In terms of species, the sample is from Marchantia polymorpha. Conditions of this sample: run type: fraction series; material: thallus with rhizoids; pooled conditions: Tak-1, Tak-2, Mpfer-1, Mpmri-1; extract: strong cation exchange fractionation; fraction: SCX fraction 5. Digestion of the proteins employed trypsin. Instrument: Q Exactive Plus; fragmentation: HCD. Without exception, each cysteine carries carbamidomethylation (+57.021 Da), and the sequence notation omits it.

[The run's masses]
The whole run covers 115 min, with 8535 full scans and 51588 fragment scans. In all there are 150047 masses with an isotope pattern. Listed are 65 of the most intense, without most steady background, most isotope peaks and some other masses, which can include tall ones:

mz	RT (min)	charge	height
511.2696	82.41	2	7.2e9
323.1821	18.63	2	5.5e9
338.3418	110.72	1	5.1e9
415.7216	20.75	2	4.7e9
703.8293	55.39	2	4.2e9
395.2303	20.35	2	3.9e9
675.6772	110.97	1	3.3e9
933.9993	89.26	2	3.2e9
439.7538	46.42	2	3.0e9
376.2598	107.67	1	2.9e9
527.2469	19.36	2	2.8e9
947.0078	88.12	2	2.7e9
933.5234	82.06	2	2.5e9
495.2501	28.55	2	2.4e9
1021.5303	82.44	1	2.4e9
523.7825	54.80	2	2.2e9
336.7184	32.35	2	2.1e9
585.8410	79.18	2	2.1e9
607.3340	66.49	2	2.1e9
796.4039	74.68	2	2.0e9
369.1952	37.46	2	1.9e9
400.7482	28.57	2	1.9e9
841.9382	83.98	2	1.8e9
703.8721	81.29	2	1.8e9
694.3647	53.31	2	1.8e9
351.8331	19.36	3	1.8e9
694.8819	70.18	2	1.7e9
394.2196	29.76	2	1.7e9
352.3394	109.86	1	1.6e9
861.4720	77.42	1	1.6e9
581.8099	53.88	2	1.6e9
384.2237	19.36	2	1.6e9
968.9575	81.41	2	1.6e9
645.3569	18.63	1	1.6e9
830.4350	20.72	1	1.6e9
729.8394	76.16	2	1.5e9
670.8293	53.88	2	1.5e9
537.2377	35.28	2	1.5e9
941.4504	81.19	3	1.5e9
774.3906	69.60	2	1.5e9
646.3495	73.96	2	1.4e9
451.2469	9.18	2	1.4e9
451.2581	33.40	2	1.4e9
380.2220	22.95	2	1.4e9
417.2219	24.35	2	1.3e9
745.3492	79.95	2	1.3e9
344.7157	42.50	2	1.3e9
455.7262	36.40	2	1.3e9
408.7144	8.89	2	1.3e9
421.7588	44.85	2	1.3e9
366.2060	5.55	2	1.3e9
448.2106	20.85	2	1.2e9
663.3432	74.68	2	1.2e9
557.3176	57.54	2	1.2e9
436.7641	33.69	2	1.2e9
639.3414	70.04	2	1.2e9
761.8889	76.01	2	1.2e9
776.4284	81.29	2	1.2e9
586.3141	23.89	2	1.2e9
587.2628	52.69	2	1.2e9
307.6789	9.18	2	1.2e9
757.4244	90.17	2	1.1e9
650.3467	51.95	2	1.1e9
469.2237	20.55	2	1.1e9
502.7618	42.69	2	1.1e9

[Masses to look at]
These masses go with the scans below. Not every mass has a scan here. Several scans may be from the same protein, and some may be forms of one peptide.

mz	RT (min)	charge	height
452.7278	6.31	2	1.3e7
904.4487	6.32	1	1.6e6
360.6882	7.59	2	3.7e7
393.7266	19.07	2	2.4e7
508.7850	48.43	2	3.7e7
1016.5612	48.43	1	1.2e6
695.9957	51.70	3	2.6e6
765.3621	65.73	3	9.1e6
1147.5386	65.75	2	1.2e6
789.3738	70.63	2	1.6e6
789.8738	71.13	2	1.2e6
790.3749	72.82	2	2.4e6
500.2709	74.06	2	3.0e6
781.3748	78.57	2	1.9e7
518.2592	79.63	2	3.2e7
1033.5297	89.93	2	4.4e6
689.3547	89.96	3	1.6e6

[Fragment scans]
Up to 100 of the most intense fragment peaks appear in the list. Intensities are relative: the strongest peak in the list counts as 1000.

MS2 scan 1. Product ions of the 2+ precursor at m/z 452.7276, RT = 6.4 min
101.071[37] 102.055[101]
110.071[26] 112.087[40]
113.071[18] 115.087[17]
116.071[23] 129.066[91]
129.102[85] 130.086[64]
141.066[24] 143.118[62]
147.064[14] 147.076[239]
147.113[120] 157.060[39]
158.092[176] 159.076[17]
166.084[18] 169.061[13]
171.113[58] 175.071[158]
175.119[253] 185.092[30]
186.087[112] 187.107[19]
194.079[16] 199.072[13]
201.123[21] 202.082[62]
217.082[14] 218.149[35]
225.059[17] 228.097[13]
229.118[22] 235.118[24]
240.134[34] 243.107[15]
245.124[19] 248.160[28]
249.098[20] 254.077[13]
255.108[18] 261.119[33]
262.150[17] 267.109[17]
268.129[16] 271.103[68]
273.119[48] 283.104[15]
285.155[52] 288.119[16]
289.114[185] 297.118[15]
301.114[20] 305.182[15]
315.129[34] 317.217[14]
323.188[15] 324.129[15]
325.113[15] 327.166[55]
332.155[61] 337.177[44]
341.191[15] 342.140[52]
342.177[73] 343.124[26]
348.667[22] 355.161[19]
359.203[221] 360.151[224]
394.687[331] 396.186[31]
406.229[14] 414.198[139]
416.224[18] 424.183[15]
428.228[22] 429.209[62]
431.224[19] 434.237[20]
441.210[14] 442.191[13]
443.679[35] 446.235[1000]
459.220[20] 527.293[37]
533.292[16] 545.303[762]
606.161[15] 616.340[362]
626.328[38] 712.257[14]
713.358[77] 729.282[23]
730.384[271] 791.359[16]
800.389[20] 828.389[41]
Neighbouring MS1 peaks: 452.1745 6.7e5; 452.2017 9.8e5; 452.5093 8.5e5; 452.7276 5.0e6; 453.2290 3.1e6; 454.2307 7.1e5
Peptide matches:
1) SSNAVSPSR [0.99]
Interpreted peaks: 112.087: imm R-NH3; 143.118: internal-AV-CO; 147.076: a2; 157.060: b2-H2O; 158.092: y1-NH3; 171.113: internal-AV; 175.071: b2; 175.119: y1; 185.092: internal-SP; 186.087: internal-NA; 187.107: internal-VS; 202.082: internal-SN; 245.124: y2-NH3; 255.108: internal-SNA-H2O; 261.119: a3; 262.150: y2; 271.103: b3-H2O; 273.119: internal-SNA; 285.155: internal-NAV; 289.114: b3; 332.155: a4; 341.191: y3-H2O; 342.140: b4-H2O; 342.177: y3-NH3; 343.124: b4-NH3; 359.203: y3; 360.151: b4; 428.228: y4-H2O; 429.209: y4-NH3; 431.224: a5; 441.210: b5-H2O; 442.191: b5-NH3; 446.235: y4; 459.220: b5; 527.293: y5-H2O; 545.303: y5; 616.340: y6; 713.358: y7-NH3; 730.384: y7; 800.389: y8-NH3

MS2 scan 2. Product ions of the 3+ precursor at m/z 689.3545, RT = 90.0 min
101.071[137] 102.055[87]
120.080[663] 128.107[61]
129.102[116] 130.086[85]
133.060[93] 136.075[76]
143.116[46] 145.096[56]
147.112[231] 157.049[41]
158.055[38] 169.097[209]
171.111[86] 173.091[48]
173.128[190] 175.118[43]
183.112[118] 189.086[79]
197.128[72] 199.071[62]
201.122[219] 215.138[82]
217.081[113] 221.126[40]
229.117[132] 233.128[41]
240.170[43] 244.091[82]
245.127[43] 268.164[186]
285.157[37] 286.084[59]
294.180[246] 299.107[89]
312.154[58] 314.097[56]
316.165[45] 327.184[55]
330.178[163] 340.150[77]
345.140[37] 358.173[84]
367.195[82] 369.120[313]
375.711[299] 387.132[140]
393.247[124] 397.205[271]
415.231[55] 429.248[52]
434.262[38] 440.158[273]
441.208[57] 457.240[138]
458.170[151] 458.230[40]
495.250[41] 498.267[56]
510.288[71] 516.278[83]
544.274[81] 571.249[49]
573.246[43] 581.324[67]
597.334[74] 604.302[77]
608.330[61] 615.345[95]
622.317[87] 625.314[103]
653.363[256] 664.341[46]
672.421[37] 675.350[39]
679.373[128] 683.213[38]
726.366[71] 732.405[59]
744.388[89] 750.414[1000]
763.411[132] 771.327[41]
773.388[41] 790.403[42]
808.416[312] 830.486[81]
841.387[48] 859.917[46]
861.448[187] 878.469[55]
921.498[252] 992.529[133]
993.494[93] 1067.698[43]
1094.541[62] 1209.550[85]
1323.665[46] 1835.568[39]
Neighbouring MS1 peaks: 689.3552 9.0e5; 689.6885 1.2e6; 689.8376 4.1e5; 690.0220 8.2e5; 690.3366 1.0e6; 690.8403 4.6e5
Peptide matches:
1) VTFPAVEIDTDQPPYVFK [0.99]
Interpreted peaks: 101.071: imm Q; 102.055: imm E; 120.080: imm F; 129.102: y1-H2O; 130.086: y1-NH3; 136.075: imm Y; 143.116: internal-AV-CO; 147.112: y1; 169.097: internal-PA; 171.111: internal-AV; 173.128: a2; 183.112: b2-H2O; 189.086: internal-DT-CO; 197.128: y3²⁺; 199.071: internal-DT-H2O; 201.122: b2; 217.081: internal-DT; 229.117: internal-VE; 244.091: internal-DQ; 245.127: internal-FP; 268.164: internal-PAV; 294.180: y2; 316.165: internal-FPA; 327.184: y5²⁺; 330.178: b3-H2O; 345.140: internal-TDQ; 358.173: internal-PPY; 367.195: y6-NH3²⁺; 375.711: y6²⁺; 393.247: y3; 397.205: internal-PAVE; 415.231: internal-FPAV; 457.240: internal-PPYV; 498.267: b5-H2O; 510.288: internal-PAVEI; 516.278: b5; 597.334: b6-H2O; 615.345: b6; 625.314: internal-PAVEID; 653.363: y5; 744.388: b7; 750.414: y6; 861.448: y7-NH3; 878.469: y7; 993.494: y8; 1094.541: y9

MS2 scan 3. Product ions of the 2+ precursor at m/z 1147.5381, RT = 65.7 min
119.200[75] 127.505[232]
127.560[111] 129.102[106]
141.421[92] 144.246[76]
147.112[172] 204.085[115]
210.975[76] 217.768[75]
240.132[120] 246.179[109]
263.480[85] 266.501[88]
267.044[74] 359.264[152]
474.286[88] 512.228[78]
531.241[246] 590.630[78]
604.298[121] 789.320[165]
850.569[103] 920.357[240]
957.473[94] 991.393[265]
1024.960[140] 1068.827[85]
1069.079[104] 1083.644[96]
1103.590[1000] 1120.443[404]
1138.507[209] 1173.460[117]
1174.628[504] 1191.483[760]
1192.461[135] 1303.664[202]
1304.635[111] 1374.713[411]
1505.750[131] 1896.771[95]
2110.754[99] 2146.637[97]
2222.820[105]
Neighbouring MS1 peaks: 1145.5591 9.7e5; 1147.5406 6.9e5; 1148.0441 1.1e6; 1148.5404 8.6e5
Peptide matches:
1) KESADEEMAEAPSSSGTIDLVK [0.90]
Interpreted peaks: 129.102: y1-H2O; 147.112: y1; 240.132: b2-H2O; 246.179: y2; 359.264: y3; 474.286: y4; 531.241: b5; 789.320: b7; 920.357: b8; 991.393: b9; 1024.960: b20²⁺; 1103.590: y11; 1120.443: b10; 1173.460: b11-H2O; 1174.628: y12; 1191.483: b11; 1303.664: y13; 1374.713: y14; 1505.750: y15

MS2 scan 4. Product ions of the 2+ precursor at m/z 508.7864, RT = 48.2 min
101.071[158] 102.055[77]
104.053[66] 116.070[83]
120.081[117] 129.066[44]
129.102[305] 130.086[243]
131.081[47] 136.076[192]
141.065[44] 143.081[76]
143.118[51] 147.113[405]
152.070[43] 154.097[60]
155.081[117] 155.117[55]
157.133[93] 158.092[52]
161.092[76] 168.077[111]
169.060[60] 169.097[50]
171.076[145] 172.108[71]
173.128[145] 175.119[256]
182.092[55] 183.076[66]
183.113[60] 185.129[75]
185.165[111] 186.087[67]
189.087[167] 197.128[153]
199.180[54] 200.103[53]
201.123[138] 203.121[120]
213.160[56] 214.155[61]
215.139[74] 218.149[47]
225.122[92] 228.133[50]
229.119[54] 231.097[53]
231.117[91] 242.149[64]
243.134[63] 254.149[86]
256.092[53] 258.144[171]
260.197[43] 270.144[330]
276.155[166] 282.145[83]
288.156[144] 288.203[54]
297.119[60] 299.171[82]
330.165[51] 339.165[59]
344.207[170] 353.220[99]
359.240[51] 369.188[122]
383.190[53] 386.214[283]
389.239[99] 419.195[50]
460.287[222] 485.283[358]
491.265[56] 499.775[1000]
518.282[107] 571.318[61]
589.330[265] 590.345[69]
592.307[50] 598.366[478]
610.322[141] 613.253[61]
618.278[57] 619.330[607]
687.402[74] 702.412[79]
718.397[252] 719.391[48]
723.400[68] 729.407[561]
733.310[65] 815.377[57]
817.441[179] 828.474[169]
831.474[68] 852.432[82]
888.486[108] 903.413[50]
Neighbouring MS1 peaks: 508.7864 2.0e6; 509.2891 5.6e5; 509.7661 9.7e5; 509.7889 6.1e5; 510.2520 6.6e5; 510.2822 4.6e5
Peptide matches:
1) QGLVTEIEK [0.99]
Interpreted peaks: 101.071: a1; 102.055: imm E; 129.102: y1-H2O; 130.086: y1-NH3; 147.113: y1; 158.092: a2; 168.077: b2-H2O; 169.060: b2-NH3; 186.087: b2; 258.144: y2-H2O; 276.155: y2; 282.145: b3-NH3; 299.171: b3; 330.165: internal-VTE; 389.239: y3; 499.775: p-H2O²⁺; 518.282: y4; 610.322: b6-H2O; 619.330: y5; 718.397: y6; 723.400: b7-H2O; 831.474: y7

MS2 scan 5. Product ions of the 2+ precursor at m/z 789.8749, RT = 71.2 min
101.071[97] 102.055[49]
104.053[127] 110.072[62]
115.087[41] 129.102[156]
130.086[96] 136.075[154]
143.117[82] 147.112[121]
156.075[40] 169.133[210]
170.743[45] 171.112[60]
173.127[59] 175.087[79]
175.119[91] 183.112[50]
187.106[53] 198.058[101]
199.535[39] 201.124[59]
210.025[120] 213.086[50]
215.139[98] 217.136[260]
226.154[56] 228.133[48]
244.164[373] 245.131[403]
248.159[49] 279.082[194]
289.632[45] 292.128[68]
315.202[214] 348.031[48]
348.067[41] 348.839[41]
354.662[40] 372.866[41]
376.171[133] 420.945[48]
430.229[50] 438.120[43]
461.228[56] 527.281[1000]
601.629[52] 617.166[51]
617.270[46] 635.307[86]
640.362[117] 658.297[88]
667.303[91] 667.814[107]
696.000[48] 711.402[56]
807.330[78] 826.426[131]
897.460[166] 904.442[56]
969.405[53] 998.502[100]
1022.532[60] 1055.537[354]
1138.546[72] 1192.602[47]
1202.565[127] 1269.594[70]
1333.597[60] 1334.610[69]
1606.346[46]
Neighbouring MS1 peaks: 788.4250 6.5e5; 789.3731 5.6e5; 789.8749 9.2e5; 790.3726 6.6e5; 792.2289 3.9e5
Peptide matches:
1) LMMM(ox)GTADAIPDAPK with an M+1 precursor [0.99]
Interpreted peaks: 104.053: imm M; 129.102: y1-H2O; 130.086: y1-NH3; 147.112: y1; 213.086: internal-PD; 217.136: a2; 226.154: y2-H2O; 244.164: y2; 245.131: b2; 279.082: internal-MM(ox); 315.202: y3; 376.171: b3; 430.229: y4; 527.281: y5; 635.307: y13-CH4SO²⁺; 640.362: y6; 658.297: y13-H2O²⁺; 667.303: y13²⁺; 711.402: y7; 826.426: y8; 897.460: y9; 998.502: y10; 1055.537: y11; 1202.565: y12; 1333.597: y13; 1334.610: y13+i

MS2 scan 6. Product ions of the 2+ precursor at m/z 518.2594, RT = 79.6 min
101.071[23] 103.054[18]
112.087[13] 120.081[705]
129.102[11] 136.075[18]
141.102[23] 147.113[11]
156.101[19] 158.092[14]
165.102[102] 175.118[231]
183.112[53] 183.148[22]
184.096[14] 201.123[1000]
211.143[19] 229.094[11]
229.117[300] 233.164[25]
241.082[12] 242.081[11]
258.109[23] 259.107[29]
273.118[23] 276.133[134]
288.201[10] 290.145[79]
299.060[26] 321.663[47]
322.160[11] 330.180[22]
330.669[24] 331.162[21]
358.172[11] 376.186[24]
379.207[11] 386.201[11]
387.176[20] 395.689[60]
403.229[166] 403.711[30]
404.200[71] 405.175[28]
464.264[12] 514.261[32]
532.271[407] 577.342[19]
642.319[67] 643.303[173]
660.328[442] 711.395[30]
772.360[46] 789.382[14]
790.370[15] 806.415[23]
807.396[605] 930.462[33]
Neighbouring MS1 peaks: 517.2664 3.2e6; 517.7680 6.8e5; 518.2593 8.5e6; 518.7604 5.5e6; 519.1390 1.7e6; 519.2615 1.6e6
Peptide matches:
1) DLFQELDR [0.99]
Interpreted peaks: 101.071: imm Q; 112.087: imm R-NH3; 120.081: imm F; 158.092: y1-NH3; 175.118: y1; 201.123: a2; 229.117: b2; 258.109: internal-QE; 273.118: y2-NH3; 276.133: internal-FQ; 290.145: y2; 321.663: y5-H2O²⁺; 330.669: y5²⁺; 358.172: b3-H2O; 376.186: b3; 386.201: y3-NH3; 395.689: y6-NH3²⁺; 403.229: y3; 404.200: y6²⁺; 405.175: internal-FQE; 514.261: y4-H2O; 532.271: y4; 642.319: y5-H2O; 643.303: y5-NH3; 660.328: y5; 789.382: y6-H2O; 790.370: y6-NH3; 807.396: y6

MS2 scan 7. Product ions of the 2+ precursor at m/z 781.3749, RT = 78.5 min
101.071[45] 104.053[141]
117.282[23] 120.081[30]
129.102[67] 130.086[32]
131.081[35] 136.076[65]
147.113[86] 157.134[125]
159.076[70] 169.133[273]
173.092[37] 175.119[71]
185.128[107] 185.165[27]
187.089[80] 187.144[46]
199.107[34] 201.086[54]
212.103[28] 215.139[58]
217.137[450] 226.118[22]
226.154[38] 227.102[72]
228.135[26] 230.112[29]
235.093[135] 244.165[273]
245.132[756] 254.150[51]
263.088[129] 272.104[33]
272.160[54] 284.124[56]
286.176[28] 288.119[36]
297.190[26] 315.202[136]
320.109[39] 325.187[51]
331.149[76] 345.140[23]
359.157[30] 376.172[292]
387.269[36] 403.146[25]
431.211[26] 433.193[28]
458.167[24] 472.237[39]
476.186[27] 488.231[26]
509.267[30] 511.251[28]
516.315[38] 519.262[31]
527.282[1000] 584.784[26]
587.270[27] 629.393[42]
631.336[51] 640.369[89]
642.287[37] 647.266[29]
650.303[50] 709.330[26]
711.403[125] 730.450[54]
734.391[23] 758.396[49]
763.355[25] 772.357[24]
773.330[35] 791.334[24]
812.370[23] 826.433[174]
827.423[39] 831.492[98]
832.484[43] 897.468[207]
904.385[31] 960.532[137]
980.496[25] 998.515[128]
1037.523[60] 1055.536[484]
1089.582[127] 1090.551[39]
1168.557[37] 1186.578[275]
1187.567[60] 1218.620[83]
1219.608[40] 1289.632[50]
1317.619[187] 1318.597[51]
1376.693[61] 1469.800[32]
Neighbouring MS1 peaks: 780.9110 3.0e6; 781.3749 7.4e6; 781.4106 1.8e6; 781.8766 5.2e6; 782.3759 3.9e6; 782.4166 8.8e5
Peptide matches:
1) LMMMGTADAIPDAPK [0.99]
Interpreted peaks: 104.053: imm M; 129.102: y1-H2O; 130.086: y1-NH3; 131.081: internal-GT-CO; 147.113: y1; 157.134: internal-AI-CO; 159.076: internal-GT; 173.092: internal-TA; 185.128: internal-AI; 212.103: internal-GTA-H2O; 217.137: a2; 226.154: y2-H2O; 230.112: internal-GTA; 235.093: internal-MM-CO; 244.165: y2; 245.132: b2; 263.088: internal-MM; 284.124: internal-PDA; 288.119: internal-TAD; 297.190: y3-H2O; 315.202: y3; 320.109: internal-MMG; 345.140: internal-GTAD; 359.157: internal-TADA; 376.172: b3; 509.267: y5-H2O; 519.262: y11-H2O²⁺; 527.282: y5; 584.784: y12-H2O²⁺; 640.369: y6; 647.266: b6-H2O; 650.303: y13-H2O²⁺; 711.403: y7; 826.433: y8; 897.468: y9; 980.496: y10-H2O; 998.515: y10; 1037.523: y11-H2O; 1055.536: y11; 1168.557: y12-H2O; 1186.578: y12; 1317.619: y13

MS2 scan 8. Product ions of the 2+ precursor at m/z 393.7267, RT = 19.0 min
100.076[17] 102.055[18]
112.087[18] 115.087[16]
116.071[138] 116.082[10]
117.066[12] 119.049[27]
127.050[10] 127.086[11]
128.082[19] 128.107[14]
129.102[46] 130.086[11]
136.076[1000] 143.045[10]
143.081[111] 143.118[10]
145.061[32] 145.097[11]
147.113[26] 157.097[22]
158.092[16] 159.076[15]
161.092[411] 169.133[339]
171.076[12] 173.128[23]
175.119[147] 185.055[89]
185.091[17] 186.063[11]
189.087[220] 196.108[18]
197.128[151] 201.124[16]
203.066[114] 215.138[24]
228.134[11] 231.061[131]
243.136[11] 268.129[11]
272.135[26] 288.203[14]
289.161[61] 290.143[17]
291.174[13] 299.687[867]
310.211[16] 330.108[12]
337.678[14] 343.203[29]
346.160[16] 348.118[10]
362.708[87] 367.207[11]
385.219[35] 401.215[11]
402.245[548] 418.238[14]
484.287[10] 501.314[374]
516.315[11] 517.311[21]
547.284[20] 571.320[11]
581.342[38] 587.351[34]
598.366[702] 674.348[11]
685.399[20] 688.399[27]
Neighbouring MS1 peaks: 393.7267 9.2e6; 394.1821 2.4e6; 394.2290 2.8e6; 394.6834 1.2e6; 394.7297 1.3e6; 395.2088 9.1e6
Peptide matches:
1) TSPVLNR [0.99]
Interpreted peaks: 112.087: imm R-NH3; 157.097: internal-SP-CO; 158.092: y1-NH3; 161.092: a2; 169.133: internal-PV-CO; 171.076: b2-H2O; 175.119: y1; 185.091: internal-SP; 189.087: b2; 197.128: internal-PV; 228.134: internal-LN; 268.129: b3-H2O; 272.135: y2-NH3; 289.161: y2; 291.174: y5-NH3²⁺; 299.687: y5²⁺; 310.211: internal-PVL; 343.203: y6²⁺; 402.245: y3; 484.287: y4-NH3; 501.314: y4; 581.342: y5-NH3; 598.366: y5; 685.399: y6

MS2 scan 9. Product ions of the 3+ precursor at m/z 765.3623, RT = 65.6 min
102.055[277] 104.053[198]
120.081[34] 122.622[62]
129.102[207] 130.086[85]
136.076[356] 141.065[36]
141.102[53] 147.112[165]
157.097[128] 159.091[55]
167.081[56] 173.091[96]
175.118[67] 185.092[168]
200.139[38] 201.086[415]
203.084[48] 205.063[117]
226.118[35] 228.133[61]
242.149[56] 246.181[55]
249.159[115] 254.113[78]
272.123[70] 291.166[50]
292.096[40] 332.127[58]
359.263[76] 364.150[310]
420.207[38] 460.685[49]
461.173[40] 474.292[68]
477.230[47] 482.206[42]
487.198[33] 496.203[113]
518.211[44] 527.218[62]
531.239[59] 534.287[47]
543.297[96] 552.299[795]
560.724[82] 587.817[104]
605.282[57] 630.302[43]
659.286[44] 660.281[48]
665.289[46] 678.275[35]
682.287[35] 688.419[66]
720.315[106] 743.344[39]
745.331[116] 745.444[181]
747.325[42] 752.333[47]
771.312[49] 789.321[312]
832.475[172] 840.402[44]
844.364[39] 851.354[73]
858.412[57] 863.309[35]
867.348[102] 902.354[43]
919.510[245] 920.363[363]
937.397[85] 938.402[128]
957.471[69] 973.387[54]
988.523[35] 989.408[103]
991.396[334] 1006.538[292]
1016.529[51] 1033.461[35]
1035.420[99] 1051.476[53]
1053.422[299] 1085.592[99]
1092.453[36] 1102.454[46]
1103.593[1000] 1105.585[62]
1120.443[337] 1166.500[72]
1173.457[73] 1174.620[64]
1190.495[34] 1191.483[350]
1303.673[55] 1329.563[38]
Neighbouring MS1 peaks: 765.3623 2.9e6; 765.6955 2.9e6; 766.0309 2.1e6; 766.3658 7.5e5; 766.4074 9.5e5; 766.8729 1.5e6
Same neutral mass as scan 3, in a different charge state and at about the same time. The peaks in common include scan 3's b11, y1, y2, y3, y4, y11, y12 and y13.
Peptide matches:
1) KESADEEMAEAPSSSGTIDLVK [0.99]
Interpreted peaks: 102.055: imm E; 104.053: imm M; 129.102: y1-H2O; 130.086: y1-NH3; 147.112: y1; 157.097: internal-PS-CO; 167.081: internal-PS-H2O; 173.091: b3²⁺; 185.092: internal-PS; 201.086: internal-AE; 203.084: internal-MA; 246.181: y2; 254.113: internal-AEA-H2O; 272.123: internal-AEA; 332.127: internal-EMA; 359.263: y3; 460.685: b8²⁺; 474.292: y4; 487.198: b9-H2O²⁺; 496.203: b9²⁺; 531.239: b5; 543.297: y11-H2O²⁺; 552.299: y11²⁺; 560.724: b10²⁺; 587.817: y12²⁺; 660.281: b6; 688.419: y6; 745.444: y7; 771.312: b7-H2O; 789.321: b7; 832.475: y8; 902.354: b8-H2O; 919.510: y9; 920.363: b8; 973.387: b9-H2O; 988.523: y10-H2O; 991.396: b9; 1006.538: y10; 1092.453: a10; 1103.593: y11; 1120.443: b10; 1174.620: y12; 1191.483: b11; 1303.673: y13

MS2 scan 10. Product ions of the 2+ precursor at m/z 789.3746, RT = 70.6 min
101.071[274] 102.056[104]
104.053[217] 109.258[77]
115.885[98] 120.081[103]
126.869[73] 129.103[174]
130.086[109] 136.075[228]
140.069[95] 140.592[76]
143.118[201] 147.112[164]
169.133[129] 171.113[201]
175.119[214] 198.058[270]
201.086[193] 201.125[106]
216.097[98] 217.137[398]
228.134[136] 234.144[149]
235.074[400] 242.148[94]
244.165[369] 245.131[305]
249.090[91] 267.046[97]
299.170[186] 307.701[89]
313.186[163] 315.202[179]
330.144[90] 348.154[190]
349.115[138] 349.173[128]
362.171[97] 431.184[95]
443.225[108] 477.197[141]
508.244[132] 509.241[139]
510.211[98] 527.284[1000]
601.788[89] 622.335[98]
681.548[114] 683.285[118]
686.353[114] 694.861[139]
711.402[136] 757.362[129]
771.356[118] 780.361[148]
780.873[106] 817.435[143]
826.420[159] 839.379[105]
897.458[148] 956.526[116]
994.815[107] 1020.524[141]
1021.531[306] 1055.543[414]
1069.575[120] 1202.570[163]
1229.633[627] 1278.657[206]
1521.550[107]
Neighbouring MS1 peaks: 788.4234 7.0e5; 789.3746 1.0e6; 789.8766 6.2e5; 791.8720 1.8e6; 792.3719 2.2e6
Relative to scan 7, this peptide measures about 16.00 Da heavier. Shared peaks include scan 7's b2, y1, y2, y3, y5, y7, y9 and y11. Shifted by that mass: that scan's y12 to 1202.570.
Peptide matches:
1) LMMM(ox)GTADAIPDAPK [0.99]
Interpreted peaks: 104.053: imm M; 129.103: y1-H2O; 130.086: y1-NH3; 147.112: y1; 217.137: a2; 244.165: y2; 245.131: b2; 315.202: y3; 527.284: y5; 601.788: y12²⁺; 711.402: y7; 780.361: p-H2O²⁺; 897.458: y9; 1055.543: y11; 1202.570: y12

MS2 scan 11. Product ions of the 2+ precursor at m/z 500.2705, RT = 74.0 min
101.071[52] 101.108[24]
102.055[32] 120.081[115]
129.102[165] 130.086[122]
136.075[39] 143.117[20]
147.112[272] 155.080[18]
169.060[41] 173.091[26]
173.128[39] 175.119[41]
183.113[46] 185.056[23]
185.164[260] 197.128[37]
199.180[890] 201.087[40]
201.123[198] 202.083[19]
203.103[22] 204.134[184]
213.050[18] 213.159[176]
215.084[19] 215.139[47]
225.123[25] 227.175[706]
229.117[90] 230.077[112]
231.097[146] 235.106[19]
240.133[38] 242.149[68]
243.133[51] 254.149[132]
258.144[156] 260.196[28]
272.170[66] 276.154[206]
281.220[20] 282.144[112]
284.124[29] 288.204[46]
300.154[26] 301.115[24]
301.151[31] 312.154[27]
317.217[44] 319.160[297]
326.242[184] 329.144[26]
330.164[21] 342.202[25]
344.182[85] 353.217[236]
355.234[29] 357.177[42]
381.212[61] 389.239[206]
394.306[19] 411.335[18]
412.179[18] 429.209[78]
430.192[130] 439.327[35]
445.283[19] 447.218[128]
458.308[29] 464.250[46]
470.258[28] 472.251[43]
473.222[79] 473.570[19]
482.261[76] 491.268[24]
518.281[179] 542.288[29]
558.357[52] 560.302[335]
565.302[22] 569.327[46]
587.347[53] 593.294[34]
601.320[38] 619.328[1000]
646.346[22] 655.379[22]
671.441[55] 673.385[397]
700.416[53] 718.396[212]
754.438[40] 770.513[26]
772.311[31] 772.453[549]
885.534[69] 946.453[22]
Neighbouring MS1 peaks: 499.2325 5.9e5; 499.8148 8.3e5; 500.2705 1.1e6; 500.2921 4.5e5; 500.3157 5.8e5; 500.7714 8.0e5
Against scan 4, the neutral mass is about 17.03 Da lighter. The peaks in common include scan 4's y1, y2, y3, y4, y5 and y6. Moved by the same mass: that scan's b2 to 169.060, b3 to 282.144.
Peptide matches:
1) (pyro)-QGLVTEIEK [0.99]
Interpreted peaks: 101.071: imm Q; 101.108: imm K; 102.055: imm E; 129.102: y1-H2O; 130.086: y1-NH3; 147.112: y1; 169.060: b2; 254.149: a3; 258.144: y2-H2O; 276.154: y2; 282.144: b3; 312.154: internal-VTE-H2O; 330.164: internal-VTE; 344.182: internal-TEI; 353.217: a4; 381.212: b4; 389.239: y3; 464.250: b5-H2O; 473.222: internal-TEIE; 482.261: b5; 491.268: p-H2O²⁺; 518.281: y4; 593.294: b6-H2O; 601.320: y5-H2O; 619.328: y5; 718.396: y6

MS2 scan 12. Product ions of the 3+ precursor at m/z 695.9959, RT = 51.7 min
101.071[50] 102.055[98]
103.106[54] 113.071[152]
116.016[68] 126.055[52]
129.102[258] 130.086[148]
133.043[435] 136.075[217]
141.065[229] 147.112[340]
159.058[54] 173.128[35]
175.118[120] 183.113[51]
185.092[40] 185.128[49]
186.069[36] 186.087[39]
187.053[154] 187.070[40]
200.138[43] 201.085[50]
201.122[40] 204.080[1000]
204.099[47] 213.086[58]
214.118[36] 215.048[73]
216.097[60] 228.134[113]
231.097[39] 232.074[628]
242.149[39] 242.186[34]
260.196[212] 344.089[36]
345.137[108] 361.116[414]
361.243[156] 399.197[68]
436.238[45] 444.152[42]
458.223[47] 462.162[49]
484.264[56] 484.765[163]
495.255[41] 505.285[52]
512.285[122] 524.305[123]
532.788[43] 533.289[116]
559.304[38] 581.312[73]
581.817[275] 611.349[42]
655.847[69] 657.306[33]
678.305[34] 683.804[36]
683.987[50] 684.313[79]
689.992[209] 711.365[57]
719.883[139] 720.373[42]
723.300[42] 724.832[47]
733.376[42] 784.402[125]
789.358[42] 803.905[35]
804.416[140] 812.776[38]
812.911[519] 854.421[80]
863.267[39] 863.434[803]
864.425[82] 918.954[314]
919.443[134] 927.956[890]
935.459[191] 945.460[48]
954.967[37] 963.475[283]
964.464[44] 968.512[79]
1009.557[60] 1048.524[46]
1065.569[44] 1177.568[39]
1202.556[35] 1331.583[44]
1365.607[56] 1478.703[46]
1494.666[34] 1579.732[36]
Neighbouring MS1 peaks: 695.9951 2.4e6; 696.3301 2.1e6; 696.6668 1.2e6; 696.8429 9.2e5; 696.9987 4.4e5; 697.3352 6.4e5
Peptide matches:
1) CAETGEQSVDRETVYTLK [0.99]
Interpreted peaks: 101.071: imm Q; 102.055: imm E; 129.102: y1-H2O; 130.086: y1-NH3; 133.043: a1; 136.075: imm Y; 147.112: y1; 173.128: internal-TV-CO; 183.113: internal-TV-H2O; 187.070: internal-GE; 201.085: internal-AE; 201.122: internal-TV; 204.080: a2; 213.086: internal-ET-H2O; 231.097: internal-ET; 232.074: b2; 242.186: y2-H2O; 260.196: y2; 361.116: b3; 361.243: y3; 444.152: b4-H2O; 462.162: b4; 505.285: y8²⁺; 524.305: y4; 655.847: y11²⁺; 689.992: p-H2O³⁺; 711.365: y12-NH3²⁺; 719.883: y12²⁺; 723.300: b13-H2O²⁺; 784.402: y13²⁺; 803.905: y14-H2O²⁺; 812.911: y14²⁺; 854.421: y15-H2O²⁺; 863.434: y15²⁺; 918.954: y16-H2O²⁺; 919.443: y16-NH3²⁺; 927.956: y16²⁺; 954.967: y17-NH3²⁺; 963.475: y17²⁺; 1009.557: y8
Probably mixed in: TNEIMATQISER (2+, m/z 696.84): 175.118: y1; 216.097: b2; 345.137: b3; 458.223: b4; 804.416: y7; 935.459: y8

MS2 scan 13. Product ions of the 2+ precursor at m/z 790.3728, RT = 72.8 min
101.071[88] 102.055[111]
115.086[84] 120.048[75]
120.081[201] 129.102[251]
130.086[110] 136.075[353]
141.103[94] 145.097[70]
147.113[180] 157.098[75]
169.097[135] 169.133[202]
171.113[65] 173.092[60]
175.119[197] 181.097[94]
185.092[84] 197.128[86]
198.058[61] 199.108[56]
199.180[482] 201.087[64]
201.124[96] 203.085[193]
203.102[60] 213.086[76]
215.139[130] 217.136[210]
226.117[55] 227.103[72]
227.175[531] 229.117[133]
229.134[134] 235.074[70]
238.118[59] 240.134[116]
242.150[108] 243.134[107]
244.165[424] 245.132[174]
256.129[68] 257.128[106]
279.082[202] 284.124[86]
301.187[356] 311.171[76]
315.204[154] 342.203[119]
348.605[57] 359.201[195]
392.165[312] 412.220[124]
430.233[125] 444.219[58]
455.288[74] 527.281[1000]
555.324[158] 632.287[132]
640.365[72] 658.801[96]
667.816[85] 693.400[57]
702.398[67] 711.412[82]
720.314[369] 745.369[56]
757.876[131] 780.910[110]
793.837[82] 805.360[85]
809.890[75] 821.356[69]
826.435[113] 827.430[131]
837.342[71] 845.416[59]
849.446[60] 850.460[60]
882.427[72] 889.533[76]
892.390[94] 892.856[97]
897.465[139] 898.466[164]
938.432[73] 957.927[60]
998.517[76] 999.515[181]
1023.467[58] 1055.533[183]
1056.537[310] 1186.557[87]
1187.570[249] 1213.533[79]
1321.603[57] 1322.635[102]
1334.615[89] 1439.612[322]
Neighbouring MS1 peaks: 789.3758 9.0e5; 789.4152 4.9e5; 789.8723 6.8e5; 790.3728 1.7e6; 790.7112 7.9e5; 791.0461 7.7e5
Peptide matches:
1) LMM(ox)MGTADAIPDAPK with an M+2 precursor [0.95]
Interpreted peaks: 129.102: y1-H2O; 130.086: y1-NH3; 147.113: y1; 217.136: a2; 244.165: y2; 245.132: b2; 284.124: internal-PDA; 315.204: y3; 392.165: b3; 412.220: y4-H2O; 430.233: y4; 527.281: y5; 640.365: y6; 658.801: y13-NH3²⁺; 693.400: y7-H2O; 711.412: y7; 826.435: y8; 897.465: y9; 898.466: y9+i; 998.517: y10; 999.515: y10+i; 1055.533: y11; 1056.537: y11+i; 1186.557: y12; 1187.570: y12+i

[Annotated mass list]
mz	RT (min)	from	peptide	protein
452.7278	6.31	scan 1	SSNAVSPSR	Ubiquitin carboxyl-terminal hydrolase (A0A176VKY2)
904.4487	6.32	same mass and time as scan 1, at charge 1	SSNAVSPSR	Ubiquitin carboxyl-terminal hydrolase (A0A176VKY2)
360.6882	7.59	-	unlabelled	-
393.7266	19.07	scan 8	TSPVLNR	Ubiquitin carboxyl-terminal hydrolase (A0A176VKY2)
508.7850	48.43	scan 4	QGLVTEIEK	Ubiquitin carboxyl-terminal hydrolase (A0A176VKY2)
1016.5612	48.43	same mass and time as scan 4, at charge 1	QGLVTEIEK	Ubiquitin carboxyl-terminal hydrolase (A0A176VKY2)
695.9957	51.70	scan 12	CAETGEQSVDRETVYTLK	Ubiquitin carboxyl-terminal hydrolase (A0A176VKY2)
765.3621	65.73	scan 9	KESADEEMAEAPSSSGTIDLVK	Ubiquitin carboxyl-terminal hydrolase (A0A176VKY2)
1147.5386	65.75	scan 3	KESADEEMAEAPSSSGTIDLVK	Ubiquitin carboxyl-terminal hydrolase (A0A176VKY2)
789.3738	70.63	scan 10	LMMM(ox)GTADAIPDAPK	Ubiquitin carboxyl-terminal hydrolase (A0A176VKY2)
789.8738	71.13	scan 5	LMMM(ox)GTADAIPDAPK with an M+1 precursor	Ubiquitin carboxyl-terminal hydrolase (A0A176VKY2)
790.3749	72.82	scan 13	LMM(ox)MGTADAIPDAPK with an M+2 precursor	Ubiquitin carboxyl-terminal hydrolase (A0A176VKY2)
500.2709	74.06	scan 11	(pyro)-QGLVTEIEK	Ubiquitin carboxyl-terminal hydrolase (A0A176VKY2)
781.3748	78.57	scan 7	LMMMGTADAIPDAPK	Ubiquitin carboxyl-terminal hydrolase (A0A176VKY2)
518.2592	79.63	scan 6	DLFQELDR	Ubiquitin carboxyl-terminal hydrolase (A0A176VKY2)
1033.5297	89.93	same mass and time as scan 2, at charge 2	VTFPAVEIDTDQPPYVFK	Ubiquitin carboxyl-terminal hydrolase (A0A176VKY2)
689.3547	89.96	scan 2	VTFPAVEIDTDQPPYVFK	Ubiquitin carboxyl-terminal hydrolase (A0A176VKY2)

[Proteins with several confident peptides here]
- Scans 1, 2, 3, 4, 5, 6, 7, 8, 9, 10, 11, 12 and 13: 8 peptides of Ubiquitin carboxyl-terminal hydrolase (AXG93_4905s1260, A0A176VKY2). These scans cover residues 11-28, 68-82, 157-173, 242-259, 275-290 and 376-397 of its 508 residues.